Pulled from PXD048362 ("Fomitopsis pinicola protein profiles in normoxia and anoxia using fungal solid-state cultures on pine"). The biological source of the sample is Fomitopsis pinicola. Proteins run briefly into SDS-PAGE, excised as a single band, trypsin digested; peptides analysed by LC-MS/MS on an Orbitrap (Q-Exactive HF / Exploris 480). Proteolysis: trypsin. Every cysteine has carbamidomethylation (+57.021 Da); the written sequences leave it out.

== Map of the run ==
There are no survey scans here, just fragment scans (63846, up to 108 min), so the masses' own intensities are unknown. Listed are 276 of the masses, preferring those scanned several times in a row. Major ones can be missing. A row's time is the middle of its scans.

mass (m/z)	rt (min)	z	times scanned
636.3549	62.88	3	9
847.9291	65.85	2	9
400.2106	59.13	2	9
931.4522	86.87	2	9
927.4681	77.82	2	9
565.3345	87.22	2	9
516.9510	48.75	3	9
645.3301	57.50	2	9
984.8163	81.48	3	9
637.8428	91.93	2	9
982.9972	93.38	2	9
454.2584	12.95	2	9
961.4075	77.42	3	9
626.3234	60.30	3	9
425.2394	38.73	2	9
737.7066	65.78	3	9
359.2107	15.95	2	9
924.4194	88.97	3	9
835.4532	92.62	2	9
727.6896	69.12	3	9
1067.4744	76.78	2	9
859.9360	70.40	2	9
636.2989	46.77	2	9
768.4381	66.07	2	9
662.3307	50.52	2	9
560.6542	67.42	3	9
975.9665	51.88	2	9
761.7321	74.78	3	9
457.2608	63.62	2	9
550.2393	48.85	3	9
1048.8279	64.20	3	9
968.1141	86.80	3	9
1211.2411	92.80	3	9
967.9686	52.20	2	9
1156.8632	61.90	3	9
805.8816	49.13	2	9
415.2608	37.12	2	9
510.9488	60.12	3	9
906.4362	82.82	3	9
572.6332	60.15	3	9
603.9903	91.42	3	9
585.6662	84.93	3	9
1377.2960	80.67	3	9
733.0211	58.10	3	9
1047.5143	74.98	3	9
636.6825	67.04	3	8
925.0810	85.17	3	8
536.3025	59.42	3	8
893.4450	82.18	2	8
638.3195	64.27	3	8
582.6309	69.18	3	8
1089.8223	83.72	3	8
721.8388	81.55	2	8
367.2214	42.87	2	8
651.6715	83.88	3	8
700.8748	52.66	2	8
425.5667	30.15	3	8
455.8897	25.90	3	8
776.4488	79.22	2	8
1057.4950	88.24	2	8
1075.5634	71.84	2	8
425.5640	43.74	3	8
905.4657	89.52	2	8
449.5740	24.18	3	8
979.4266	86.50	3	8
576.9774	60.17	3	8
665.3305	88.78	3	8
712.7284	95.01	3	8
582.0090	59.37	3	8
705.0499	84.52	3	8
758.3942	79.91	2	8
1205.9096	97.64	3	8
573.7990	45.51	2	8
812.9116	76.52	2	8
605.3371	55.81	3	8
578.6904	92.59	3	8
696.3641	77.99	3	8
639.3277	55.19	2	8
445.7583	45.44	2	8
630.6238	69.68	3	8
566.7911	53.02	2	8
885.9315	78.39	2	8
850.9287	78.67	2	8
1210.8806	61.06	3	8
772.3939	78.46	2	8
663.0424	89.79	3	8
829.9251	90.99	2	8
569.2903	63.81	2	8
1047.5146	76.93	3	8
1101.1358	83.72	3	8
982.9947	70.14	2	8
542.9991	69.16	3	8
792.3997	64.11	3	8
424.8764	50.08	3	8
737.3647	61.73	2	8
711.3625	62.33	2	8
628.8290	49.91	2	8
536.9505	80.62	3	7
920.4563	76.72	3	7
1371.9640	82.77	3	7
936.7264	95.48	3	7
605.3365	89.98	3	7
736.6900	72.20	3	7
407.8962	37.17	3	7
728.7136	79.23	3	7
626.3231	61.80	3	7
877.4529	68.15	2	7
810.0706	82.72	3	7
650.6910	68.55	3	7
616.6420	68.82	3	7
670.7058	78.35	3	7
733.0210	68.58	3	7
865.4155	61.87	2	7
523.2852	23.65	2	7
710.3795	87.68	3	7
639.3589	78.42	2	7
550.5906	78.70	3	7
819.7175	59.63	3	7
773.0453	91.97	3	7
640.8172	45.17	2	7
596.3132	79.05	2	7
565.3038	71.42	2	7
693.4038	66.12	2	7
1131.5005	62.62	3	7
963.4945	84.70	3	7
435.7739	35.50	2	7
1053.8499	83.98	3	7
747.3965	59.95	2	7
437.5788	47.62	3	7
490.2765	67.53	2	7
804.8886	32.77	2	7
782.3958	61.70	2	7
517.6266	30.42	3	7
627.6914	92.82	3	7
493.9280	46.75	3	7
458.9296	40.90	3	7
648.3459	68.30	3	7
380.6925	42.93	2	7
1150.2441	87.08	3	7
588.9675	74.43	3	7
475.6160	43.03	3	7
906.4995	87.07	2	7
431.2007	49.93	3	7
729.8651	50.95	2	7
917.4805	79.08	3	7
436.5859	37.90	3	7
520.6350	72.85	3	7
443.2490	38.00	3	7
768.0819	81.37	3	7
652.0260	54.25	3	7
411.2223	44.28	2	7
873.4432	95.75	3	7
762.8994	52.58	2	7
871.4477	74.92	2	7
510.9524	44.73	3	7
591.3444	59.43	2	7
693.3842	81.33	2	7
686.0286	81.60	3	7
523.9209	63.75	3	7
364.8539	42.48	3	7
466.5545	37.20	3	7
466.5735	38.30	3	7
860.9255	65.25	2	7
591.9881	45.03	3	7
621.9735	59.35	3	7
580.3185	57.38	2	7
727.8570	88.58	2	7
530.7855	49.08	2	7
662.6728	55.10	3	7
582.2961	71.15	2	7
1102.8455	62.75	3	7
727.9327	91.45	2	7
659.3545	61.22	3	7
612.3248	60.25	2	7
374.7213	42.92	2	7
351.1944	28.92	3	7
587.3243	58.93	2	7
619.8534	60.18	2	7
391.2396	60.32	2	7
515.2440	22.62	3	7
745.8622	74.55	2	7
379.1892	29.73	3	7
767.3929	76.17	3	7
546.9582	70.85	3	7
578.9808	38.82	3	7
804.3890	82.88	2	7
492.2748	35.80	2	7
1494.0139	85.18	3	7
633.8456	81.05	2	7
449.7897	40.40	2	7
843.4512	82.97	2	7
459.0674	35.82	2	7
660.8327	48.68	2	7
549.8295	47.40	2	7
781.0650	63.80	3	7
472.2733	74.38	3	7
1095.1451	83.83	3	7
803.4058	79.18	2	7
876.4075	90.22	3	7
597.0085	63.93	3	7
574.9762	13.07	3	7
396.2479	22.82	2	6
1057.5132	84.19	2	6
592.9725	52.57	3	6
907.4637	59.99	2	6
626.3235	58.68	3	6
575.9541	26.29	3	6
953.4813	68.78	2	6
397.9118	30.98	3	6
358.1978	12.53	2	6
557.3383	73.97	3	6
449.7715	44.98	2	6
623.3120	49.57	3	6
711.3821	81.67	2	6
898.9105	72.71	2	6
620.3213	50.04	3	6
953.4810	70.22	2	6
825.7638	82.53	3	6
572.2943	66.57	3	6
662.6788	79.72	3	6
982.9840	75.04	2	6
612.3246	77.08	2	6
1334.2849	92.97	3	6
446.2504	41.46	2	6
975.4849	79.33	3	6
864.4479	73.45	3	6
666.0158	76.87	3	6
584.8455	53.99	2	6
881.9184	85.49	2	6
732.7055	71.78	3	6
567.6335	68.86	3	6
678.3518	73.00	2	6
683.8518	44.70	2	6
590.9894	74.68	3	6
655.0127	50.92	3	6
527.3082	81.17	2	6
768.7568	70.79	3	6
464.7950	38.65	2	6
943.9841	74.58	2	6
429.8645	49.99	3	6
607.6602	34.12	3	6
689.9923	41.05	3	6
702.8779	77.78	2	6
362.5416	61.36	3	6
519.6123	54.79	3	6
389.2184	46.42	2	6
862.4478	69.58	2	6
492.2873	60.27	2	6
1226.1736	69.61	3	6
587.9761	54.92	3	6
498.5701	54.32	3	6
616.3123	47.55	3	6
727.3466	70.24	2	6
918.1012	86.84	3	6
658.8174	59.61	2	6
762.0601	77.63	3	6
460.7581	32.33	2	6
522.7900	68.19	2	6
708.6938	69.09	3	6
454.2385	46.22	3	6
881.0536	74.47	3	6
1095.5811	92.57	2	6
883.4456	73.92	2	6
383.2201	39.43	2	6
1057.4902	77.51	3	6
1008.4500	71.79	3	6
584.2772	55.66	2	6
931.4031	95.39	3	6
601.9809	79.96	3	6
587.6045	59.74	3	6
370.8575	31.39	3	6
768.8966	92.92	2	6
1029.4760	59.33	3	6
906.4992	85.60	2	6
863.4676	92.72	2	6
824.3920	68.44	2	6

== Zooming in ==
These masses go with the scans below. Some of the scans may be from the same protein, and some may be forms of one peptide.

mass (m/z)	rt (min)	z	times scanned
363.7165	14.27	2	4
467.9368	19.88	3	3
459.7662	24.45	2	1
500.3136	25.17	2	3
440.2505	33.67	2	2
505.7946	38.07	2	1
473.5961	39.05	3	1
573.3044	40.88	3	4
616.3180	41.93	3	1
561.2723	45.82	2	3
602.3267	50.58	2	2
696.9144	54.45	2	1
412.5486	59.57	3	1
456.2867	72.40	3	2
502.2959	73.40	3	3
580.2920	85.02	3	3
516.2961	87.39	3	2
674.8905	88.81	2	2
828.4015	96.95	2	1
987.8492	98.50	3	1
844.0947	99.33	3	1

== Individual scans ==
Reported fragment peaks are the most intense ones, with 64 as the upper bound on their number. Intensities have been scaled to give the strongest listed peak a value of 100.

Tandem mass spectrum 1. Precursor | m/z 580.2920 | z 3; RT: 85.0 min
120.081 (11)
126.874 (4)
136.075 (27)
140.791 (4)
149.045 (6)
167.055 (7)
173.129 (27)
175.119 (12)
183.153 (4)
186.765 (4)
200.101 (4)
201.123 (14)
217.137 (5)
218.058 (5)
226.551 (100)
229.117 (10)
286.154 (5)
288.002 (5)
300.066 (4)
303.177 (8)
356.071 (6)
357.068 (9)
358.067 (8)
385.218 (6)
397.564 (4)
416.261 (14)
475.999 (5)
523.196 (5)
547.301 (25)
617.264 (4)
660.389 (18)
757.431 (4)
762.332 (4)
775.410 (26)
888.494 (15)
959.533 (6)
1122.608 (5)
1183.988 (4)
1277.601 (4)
Matched peaks:
136.08 immonium Y
173.13 a(2)
175.12 y(1)
200.10 int(AQ)
201.12 b(2)
218.06 int(GC)
229.12 int(LD)
286.15 y(2)-NH3
303.18 y(2)
416.26 y(3)
523.20 int(CAQY)
547.30 y(4)
617.26 b(6)
660.39 y(5)
762.33 b(7)-H2O
775.41 y(6)
888.49 y(7)
959.53 y(8)
1122.61 y(9)
Match: SIGCAQYALDLMIQR
P(correct): 0.99

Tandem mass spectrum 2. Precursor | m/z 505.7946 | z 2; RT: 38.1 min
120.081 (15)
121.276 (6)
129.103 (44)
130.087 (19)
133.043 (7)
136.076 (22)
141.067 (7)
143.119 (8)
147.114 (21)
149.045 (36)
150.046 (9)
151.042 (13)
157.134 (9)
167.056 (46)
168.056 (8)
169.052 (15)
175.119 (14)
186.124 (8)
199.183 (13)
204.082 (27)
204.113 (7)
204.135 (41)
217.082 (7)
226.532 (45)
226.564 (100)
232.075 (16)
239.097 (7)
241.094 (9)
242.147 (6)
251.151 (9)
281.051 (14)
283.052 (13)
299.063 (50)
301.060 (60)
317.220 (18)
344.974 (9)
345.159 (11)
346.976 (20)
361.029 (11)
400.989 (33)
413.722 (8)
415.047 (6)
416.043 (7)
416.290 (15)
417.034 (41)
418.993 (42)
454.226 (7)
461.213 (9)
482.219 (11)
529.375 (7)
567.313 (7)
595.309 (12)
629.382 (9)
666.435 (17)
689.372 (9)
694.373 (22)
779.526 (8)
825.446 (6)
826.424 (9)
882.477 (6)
Matched peaks:
129.10 y(1)-H2O
130.09 y(1)-NH3
133.04 a(1)
147.11 y(1)
186.12 y(2)-H2O
204.08 a(2)
204.14 y(2)
232.08 b(2)
317.22 y(3)
345.16 b(3)
416.29 y(4)
454.23 a(4)
482.22 b(4)
529.38 y(5)
567.31 a(5)
595.31 b(5)
666.44 y(6)
694.37 b(6)
779.53 y(7)
Match: CALHLVLGK
P(correct): 0.99

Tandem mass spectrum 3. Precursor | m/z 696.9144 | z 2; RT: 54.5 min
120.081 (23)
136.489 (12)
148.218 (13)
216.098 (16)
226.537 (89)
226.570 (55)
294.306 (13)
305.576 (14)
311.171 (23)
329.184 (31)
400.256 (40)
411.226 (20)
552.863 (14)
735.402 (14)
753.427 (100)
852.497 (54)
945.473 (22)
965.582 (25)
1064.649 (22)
Matched peaks:
216.10 b(2)
311.17 b(3)-H2O
329.18 b(3)
400.26 y(4)
411.23 b(4)-NH3
753.43 y(8)
852.50 y(9)
965.58 y(10)
1064.65 y(11)
Match: QSIVIVPANAPGVK
P(correct): 0.90

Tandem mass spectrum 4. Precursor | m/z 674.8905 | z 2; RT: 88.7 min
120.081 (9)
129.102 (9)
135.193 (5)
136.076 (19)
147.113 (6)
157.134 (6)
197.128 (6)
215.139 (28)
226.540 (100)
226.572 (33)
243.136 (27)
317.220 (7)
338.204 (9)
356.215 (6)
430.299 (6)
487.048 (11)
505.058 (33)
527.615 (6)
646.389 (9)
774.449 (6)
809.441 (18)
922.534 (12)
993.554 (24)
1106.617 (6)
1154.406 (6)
Matched peaks:
129.10 y(1)-H2O
136.08 immonium Y
147.11 y(1)
215.14 a(2)
243.14 b(2)
317.22 y(3)
338.20 b(3)-H2O
356.22 b(3)
430.30 y(4)
646.39 y(6)
809.44 y(7)
922.53 y(8)
993.55 y(9)
Match: ELIALYESIGIK
P(correct): 0.99

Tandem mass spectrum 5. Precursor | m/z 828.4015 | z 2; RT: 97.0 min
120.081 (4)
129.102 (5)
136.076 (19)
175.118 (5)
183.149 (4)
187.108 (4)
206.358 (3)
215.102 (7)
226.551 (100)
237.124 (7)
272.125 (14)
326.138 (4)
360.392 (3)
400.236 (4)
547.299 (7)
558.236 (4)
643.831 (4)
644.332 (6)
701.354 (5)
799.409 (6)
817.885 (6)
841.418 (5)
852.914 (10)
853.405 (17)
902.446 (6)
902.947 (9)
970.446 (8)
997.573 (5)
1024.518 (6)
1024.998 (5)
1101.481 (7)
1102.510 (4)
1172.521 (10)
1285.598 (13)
Matched peaks:
120.08 immonium F
136.08 immonium Y
175.12 y(1)
187.11 a(2)
215.10 b(2)
272.13 b(3)
400.24 y(3)
547.30 y(4)
841.42 y(6)
970.45 y(7)
1101.48 y(8)
1172.52 y(9)
1285.60 y(10)
Match: DVGVLAMEMYFPQR
P(correct): 0.99

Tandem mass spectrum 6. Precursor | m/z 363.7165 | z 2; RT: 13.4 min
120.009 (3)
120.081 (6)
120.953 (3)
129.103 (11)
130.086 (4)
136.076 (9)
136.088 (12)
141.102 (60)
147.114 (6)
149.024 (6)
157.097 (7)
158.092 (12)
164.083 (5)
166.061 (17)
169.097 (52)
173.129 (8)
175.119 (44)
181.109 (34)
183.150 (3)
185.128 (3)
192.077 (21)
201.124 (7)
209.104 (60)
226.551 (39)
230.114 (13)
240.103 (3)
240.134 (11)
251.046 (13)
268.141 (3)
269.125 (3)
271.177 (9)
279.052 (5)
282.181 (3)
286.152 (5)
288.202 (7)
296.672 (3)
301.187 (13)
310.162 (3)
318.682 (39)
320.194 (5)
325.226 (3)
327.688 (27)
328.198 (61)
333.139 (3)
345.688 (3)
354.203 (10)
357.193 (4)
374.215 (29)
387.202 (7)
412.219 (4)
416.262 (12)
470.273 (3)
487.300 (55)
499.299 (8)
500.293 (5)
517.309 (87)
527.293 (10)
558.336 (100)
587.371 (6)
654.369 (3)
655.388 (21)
Matched peaks:
141.10 a(2)
158.09 y(1)-NH3
169.10 b(2)
175.12 y(1)
185.13 int(AL)
240.13 b(3)
282.18 int(PAL)
286.15 y(2)-NH3
328.20 y(6) 2+
374.22 y(3)
470.27 y(4)-NH3
487.30 y(4)
558.34 y(5)
655.39 y(6)
Match: APALAQR
P(correct): 0.95

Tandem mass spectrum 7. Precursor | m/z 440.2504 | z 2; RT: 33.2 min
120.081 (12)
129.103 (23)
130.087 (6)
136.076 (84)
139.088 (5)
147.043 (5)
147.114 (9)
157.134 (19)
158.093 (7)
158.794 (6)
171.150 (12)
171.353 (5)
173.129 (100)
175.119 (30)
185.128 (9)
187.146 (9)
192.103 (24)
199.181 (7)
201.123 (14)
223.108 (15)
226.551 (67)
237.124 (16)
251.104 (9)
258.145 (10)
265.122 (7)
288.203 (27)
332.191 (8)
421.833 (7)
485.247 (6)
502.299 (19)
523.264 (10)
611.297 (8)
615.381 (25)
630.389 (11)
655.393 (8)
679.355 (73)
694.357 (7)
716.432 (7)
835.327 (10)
Matched peaks:
129.10 y(1)-H2O
130.09 y(1)-NH3
136.08 immonium Y
147.11 y(1)
237.12 a(2)
258.15 y(2)-NH3
265.12 b(2)
332.19 y(3)
502.30 y(5)
615.38 y(6)
716.43 y(7)
Match: YTIGLGQK
P(correct): 0.99

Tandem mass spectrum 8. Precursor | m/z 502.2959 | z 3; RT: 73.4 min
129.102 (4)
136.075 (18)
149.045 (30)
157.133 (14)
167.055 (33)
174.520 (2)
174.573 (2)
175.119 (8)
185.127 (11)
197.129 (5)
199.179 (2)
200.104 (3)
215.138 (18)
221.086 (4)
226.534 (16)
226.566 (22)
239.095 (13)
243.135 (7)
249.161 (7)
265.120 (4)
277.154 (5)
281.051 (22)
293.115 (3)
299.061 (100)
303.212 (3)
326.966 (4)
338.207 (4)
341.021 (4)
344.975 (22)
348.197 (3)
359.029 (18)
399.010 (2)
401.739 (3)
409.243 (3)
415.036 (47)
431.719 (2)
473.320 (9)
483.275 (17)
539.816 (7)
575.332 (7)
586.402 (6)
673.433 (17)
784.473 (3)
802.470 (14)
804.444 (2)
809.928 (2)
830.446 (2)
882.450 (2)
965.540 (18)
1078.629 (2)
Relative to scan 4, this peptide measures about 156.10 Da heavier. Recurring here: that scan's b(2). Shifted by that mass: that scan's y(1) to 303.21 (y(2) here), y(3) to 473.32 (y(4) here), y(4) to 586.40 (y(5) here), y(6) to 802.47 (y(7) here), y(7) to 965.54 (y(8) here).
Matched peaks:
136.08 immonium Y
175.12 y(1)
215.14 a(2)
243.14 b(2)
303.21 y(2)
338.21 b(3)-H2O
401.74 y(7) 2+
409.24 b(4)-H2O
473.32 y(4)
483.28 y(8) 2+
539.82 y(9) 2+
575.33 y(10) 2+
586.40 y(5)
673.43 y(6)
784.47 y(7)-H2O
802.47 y(7)
965.54 y(8)
1078.63 y(9)
Match: ELIALYESIGIKR
P(correct): 0.99

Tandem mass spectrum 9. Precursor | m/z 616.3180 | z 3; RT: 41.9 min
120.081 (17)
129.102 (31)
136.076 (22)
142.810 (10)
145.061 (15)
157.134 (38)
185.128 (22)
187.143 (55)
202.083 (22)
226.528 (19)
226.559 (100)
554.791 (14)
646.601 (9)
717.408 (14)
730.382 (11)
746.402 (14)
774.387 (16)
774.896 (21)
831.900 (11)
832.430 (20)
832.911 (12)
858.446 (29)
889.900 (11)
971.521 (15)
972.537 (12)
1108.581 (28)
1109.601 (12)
Matched peaks:
157.13 a(2)
185.13 b(2)
554.79 y(9) 2+
730.38 y(6)
774.39 y(14) 2+
774.90 y(14) 2+ isotope
831.90 y(15) 2+
858.45 y(7)
971.52 y(8)
1108.58 y(9)
Match: IADGPDAVHIQQIGQRE
P(correct): 0.90

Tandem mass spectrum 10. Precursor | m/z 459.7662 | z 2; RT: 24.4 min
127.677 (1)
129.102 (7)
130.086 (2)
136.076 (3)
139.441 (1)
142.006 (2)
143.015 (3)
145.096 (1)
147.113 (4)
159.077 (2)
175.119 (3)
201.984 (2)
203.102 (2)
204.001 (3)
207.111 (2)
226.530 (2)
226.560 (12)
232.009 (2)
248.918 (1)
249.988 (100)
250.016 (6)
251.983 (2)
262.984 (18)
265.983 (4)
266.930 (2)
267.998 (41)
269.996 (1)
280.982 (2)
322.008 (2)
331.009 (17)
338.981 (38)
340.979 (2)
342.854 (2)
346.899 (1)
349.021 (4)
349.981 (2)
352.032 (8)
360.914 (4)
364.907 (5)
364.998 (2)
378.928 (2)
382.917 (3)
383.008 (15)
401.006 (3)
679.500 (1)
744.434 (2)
Matched peaks: nothing assigned
Match: not identified

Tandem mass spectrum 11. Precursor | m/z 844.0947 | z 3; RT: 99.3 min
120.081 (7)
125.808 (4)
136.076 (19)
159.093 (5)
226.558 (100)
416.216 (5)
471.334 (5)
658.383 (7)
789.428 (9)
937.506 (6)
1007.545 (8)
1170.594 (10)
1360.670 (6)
Matched peaks:
120.08 immonium F
136.08 immonium Y
658.38 y(6)
789.43 y(7)
1007.55 y(9)
1170.59 y(10)
1360.67 b(12)
Match: YPEFGVPLTNLEYAFMAEILGR
P(correct): 0.60

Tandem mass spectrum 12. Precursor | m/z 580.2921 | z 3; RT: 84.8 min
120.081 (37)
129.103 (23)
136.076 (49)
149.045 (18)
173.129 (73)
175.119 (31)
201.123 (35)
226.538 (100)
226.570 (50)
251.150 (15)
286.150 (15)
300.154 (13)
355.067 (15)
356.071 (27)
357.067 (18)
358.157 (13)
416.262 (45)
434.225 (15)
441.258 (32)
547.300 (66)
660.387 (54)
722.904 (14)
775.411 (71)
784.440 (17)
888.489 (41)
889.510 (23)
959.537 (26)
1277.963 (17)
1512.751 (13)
Same precursor as scan 1 and at about the same time. The peaks in common include that scan's b(2), y(1), y(3), y(4), y(5), y(6), y(7) and y(8).
Matched peaks:
136.08 immonium Y
173.13 a(2)
175.12 y(1)
201.12 b(2)
286.15 y(2)-NH3
300.15 int(ALD)
416.26 y(3)
547.30 y(4)
660.39 y(5)
775.41 y(6)
888.49 y(7)
959.54 y(8)
Match: SIGCAQYALDLMIQR
P(correct): 0.99

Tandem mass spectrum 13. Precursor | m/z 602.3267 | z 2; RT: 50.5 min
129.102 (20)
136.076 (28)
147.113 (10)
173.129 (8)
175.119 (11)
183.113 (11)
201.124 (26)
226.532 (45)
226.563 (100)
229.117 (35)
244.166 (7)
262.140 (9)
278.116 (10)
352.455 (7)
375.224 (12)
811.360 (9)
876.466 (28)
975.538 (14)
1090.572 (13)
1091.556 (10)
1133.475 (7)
Matched peaks:
129.10 y(1)-H2O
147.11 y(1)
201.12 a(2)
229.12 b(2)
262.14 y(2)
375.22 y(3)
876.47 y(8)
975.54 y(9)
1090.57 y(10)
Match: IDVGTETIIDK
P(correct): 0.99

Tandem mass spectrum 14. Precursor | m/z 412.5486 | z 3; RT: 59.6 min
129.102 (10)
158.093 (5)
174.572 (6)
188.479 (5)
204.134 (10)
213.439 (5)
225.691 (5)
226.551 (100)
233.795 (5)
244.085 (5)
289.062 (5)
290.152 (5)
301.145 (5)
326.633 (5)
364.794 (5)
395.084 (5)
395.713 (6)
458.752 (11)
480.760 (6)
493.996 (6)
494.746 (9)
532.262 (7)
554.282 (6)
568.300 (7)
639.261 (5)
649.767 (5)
Matched peaks:
129.10 y(1)-H2O
204.13 y(2)
554.28 y(9) 2+
Match: KYYTVYDVGK
P(correct): 0.55

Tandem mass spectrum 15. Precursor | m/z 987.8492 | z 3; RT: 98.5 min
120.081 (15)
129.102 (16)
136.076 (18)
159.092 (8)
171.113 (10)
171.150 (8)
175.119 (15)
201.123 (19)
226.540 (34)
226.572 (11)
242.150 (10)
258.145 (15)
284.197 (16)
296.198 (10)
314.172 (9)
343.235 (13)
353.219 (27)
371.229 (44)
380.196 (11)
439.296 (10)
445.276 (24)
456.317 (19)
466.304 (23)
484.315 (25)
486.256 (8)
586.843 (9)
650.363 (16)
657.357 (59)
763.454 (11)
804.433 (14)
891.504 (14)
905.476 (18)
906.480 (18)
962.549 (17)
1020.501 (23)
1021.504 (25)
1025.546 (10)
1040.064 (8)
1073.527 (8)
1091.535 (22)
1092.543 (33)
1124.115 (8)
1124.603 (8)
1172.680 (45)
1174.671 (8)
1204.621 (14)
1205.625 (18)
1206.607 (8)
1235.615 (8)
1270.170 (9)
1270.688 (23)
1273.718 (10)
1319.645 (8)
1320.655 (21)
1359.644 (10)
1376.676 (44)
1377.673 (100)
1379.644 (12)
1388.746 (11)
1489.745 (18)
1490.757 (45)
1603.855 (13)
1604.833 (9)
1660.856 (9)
Matched peaks:
120.08 immonium F
136.08 immonium Y
171.15 a(2)
175.12 y(1)
314.17 b(3)
486.26 b(5)
586.84 y(10) 2+
650.36 y(5)
763.45 y(6)
891.50 y(7)
962.55 y(8)
1172.68 y(10)
1273.72 y(11)
1388.75 y(12)
1603.86 y(14)
Match: VVDTAIQAFGAEGVSQDTPLAQIYAQLR
P(correct): 0.90

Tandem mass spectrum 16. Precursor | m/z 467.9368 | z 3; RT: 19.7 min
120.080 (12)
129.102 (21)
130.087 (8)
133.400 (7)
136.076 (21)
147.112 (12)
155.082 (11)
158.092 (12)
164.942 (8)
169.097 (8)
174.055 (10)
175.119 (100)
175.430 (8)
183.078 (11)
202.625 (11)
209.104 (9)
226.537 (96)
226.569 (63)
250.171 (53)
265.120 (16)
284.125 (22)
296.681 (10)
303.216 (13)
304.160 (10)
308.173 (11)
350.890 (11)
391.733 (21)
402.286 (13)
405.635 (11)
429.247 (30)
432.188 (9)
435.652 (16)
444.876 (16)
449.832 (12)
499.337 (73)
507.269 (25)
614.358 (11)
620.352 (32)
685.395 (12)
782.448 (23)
Matched peaks:
158.09 y(1)-NH3
169.10 int(PA)
175.12 y(1)
209.10 int(AH)
250.17 y(4) 2+
284.13 int(PAD)
303.22 y(2)
308.17 b(3)
391.73 y(7) 2+
402.29 y(3)
499.34 y(4)
507.27 b(5)
614.36 y(5)
620.35 b(6)
685.40 y(6)
782.45 y(7)
Match: VAHAQLPADPVKR
P(correct): 0.99

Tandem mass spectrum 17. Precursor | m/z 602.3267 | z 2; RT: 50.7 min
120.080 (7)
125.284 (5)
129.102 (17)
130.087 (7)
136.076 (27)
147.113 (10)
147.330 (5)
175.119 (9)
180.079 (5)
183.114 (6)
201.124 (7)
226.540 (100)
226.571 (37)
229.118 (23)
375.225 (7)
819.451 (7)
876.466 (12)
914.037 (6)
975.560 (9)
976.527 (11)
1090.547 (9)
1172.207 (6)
Same precursor as scan 13 and at about the same time. Recurring here: scan 13's b(2), y(1), y(3), y(8) and y(10).
Matched peaks:
129.10 y(1)-H2O
130.09 y(1)-NH3
147.11 y(1)
201.12 a(2)
229.12 b(2)
375.23 y(3)
819.45 y(7)
876.47 y(8)
1090.55 y(10)
Match: IDVGTETIIDK
P(correct): 0.99

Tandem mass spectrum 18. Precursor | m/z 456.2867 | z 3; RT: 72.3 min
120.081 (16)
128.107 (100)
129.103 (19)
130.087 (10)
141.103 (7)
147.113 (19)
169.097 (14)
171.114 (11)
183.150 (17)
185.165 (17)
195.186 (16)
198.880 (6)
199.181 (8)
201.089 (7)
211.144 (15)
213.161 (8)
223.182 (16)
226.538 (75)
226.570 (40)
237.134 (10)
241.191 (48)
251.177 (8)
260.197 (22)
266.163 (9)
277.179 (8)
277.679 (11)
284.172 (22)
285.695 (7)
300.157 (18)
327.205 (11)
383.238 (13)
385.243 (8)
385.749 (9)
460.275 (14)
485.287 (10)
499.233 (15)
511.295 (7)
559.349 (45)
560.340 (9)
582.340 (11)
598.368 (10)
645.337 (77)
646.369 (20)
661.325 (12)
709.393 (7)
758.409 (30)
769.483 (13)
Matched peaks:
129.10 y(1)-H2O
130.09 y(1)-NH3
147.11 y(1)
260.20 y(2)
385.24 y(7) 2+
460.28 y(4)
485.29 b(4)
559.35 y(5)
598.37 b(5)
769.48 y(7)
Match: WKAVIPIVAELK
P(correct): 0.99

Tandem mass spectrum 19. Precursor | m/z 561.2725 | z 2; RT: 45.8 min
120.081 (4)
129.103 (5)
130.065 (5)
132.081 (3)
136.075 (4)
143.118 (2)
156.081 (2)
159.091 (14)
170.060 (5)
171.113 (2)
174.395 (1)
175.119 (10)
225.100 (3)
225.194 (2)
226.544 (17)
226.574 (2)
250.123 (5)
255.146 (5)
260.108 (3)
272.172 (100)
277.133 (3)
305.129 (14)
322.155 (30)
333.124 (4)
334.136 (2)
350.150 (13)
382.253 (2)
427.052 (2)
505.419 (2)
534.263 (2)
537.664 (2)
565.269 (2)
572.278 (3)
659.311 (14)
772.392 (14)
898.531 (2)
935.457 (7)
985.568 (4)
Matched peaks:
136.08 immonium Y
159.09 immonium W
175.12 y(1)
255.15 y(2)-NH3
272.17 y(2)
322.16 a(2)
350.15 b(2)
572.28 y(6)
659.31 y(7)
772.39 y(8)
935.46 y(9)
Match: WYISGAGDPR
P(correct): 0.99

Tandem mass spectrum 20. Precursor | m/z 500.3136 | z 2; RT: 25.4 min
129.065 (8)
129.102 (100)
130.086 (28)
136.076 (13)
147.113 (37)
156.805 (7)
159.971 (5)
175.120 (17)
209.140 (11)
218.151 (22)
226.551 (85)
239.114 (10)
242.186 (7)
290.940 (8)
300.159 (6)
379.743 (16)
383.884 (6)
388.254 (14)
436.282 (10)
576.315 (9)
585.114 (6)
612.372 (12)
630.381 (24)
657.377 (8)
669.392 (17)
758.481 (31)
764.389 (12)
Matched peaks:
129.07 b(2)
129.10 y(1)-H2O
130.09 y(1)-NH3
147.11 y(1)
218.15 y(2)
242.19 int(LK)
379.74 y(7) 2+
388.25 y(4)
436.28 y(8) 2+
612.37 b(6)
630.38 y(6)
669.39 b(7)
758.48 y(7)
Match: GALKEIGIAK
P(correct): 0.99

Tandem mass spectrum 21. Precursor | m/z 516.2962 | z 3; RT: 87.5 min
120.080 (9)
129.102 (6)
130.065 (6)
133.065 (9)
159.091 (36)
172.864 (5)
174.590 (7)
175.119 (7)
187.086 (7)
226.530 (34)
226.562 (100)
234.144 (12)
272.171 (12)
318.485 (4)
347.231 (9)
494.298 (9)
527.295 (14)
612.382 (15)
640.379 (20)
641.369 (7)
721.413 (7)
Matched peaks:
120.08 immonium F
129.10 y(1)-H2O
159.09 immonium W
234.14 y(2)
347.23 y(3)
494.30 y(4)
527.30 b(5)
612.38 a(6)
640.38 b(6)
Match: ARELGLWNLFLSK
P(correct): 0.99

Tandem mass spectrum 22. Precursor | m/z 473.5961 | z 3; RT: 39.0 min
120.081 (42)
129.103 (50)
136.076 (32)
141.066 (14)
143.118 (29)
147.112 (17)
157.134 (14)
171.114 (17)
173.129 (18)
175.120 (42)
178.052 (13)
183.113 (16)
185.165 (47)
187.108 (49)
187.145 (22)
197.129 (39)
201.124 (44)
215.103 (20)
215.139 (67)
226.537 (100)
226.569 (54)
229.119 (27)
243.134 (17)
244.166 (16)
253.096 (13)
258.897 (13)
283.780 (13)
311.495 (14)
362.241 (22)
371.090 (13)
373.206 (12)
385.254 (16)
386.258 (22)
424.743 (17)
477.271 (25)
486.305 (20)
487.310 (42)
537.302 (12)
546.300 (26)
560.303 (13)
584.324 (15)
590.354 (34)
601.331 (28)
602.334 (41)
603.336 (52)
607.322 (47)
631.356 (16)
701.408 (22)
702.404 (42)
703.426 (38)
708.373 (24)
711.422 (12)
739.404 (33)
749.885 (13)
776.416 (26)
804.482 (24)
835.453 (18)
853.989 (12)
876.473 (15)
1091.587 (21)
Against scan 13, the neutral mass is about 215.13 Da heavier. Recurring here: that scan's b(2) and y(1). Moved by the same mass: that scan's y(2) to 477.27 (y(4) here), y(3) to 590.35 (y(5) here), y(8) to 1091.59 (y(10) here).
Matched peaks:
129.10 y(1)-H2O
147.11 y(1)
201.12 a(2)
229.12 b(2)
362.24 y(3)
477.27 y(4)
537.30 y(10)-H2O 2+
546.30 y(10) 2+
584.32 b(11)-H2O 2+
590.35 y(5)
703.43 y(6)
804.48 y(7)
1091.59 y(10)
Match: IDVGTETIIDKSK
P(correct): 0.99

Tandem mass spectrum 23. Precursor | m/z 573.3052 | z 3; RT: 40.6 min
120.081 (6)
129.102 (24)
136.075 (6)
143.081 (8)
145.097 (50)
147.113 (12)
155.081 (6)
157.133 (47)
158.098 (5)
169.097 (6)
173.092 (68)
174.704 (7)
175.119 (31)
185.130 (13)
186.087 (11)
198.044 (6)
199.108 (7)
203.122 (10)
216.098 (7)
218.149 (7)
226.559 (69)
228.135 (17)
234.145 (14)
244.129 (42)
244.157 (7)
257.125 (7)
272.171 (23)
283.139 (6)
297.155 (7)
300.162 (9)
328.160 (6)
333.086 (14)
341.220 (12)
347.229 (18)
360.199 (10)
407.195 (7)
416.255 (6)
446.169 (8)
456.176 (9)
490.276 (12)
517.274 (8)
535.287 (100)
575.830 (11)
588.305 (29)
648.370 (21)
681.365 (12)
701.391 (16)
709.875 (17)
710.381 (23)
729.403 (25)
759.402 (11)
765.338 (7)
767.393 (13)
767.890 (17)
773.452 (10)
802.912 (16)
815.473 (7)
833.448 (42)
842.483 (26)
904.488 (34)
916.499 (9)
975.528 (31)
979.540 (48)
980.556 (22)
Against scan 9, the neutral mass is about 129.04 Da lighter. Shared peaks include scan 9's b(2). Moved by the same mass, divided by the ion's charge: that scan's y(7) to 729.40 (y(6) here), y(8) to 842.48 (y(7) here), y(9) to 979.54 (y(8) here), y(9) 2+ to 490.28 (y(8) 2+ here), y(14) 2+ to 709.88 (y(13) 2+ here).
Matched peaks:
157.13 a(2)
175.12 y(1)
185.13 b(2)
360.20 y(3)
490.28 y(8) 2+
681.37 y(12) 2+
709.88 y(13) 2+
710.38 y(13) 2+ isotope
729.40 y(6)
767.39 y(14) 2+
767.89 y(14) 2+ isotope
802.91 y(15) 2+
842.48 y(7)
979.54 y(8)
Match: IADGPDAVHIQQIGQR
P(correct): 0.99

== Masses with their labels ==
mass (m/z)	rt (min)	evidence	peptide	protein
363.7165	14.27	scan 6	APALAQR	Acyl-CoA dehydrogenase NM domain-like protein (S8FX83)
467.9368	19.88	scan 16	VAHAQLPADPVKR	Acyl-CoA dehydrogenase NM domain-like protein (S8FX83)
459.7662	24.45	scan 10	unlabelled	-
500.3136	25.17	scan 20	GALKEIGIAK	Acyl-CoA dehydrogenase NM domain-like protein (S8FX83)
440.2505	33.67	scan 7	YTIGLGQK	Hydroxymethylglutaryl-CoA synthase (S8EIB0)
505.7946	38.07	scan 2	CALHLVLGK	Acyl-CoA dehydrogenase NM domain-like protein (S8FX83)
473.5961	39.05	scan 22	IDVGTETIIDKSK	Hydroxymethylglutaryl-CoA synthase (S8EIB0)
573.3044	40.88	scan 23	IADGPDAVHIQQIGQR	Acyl-CoA dehydrogenase NM domain-like protein (S8FX83)
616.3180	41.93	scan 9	IADGPDAVHIQQIGQRE	Acyl-CoA dehydrogenase NM domain-like protein (S8FX83)
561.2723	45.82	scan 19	WYISGAGDPR	Acyl-CoA dehydrogenase NM domain-like protein (S8FX83)
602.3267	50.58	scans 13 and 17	IDVGTETIIDK	Hydroxymethylglutaryl-CoA synthase (S8EIB0)
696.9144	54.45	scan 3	QSIVIVPANAPGVK	Acyl-CoA dehydrogenase NM domain-like protein (S8FX83)
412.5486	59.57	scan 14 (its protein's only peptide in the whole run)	KYYTVYDVGK (uncertain)	Asp-domain-containing protein (A0A165U4K7), if the peptide is right (rests on one peptide)
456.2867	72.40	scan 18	WKAVIPIVAELK	Acyl-CoA dehydrogenase NM domain-like protein (S8FX83)
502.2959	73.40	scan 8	ELIALYESIGIKR	Transaldolase (A0A165LR29)
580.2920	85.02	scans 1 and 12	SIGCAQYALDLMIQR	Acyl-CoA dehydrogenase NM domain-like protein (S8FX83)
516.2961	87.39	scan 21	ARELGLWNLFLSK	Acyl-CoA dehydrogenase NM domain-like protein (S8FX83)
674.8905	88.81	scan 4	ELIALYESIGIK	Transaldolase (A0A165LR29)
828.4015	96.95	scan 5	DVGVLAMEMYFPQR	Hydroxymethylglutaryl-CoA synthase (S8EIB0)
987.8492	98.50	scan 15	VVDTAIQAFGAEGVSQDTPLAQIYAQLR	Acyl-CoA dehydrogenase NM domain-like protein (S8FX83)
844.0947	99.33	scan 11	YPEFGVPLTNLEYAFMAEILGR (uncertain)	Acyl-CoA dehydrogenase NM domain-like protein (S8FX83), if the peptide is right

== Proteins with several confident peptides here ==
- Scans 1, 2, 3, 6, 9, 12, 15, 16, 18, 19, 20, 21 and 23: 12 peptides of Acyl-CoA dehydrogenase NM domain-like protein (FOMPIDRAFT_1022729, S8FX83, Fomitopsis schrenkii). These scans cover residues 47-71, 74-86, 190-208, 220-233, 291-305, 356-365, 375-402, 406-422 and 426-432 of its 453 residues. Scan 11 may belong here too.
- Scans 4 and 8: 2 peptides of Transaldolase (DAEQUDRAFT_732303, A0A165LR29, Daedalea quercina). These scans cover residues 115-127 of its 326 residues.
- Scans 5, 7, 13, 17 and 22: 4 peptides of Hydroxymethylglutaryl-CoA synthase (FOMPIDRAFT_1022626, S8EIB0, Fomitopsis schrenkii). These scans cover residues 23-36, 54-61 and 97-109 of its 480 residues.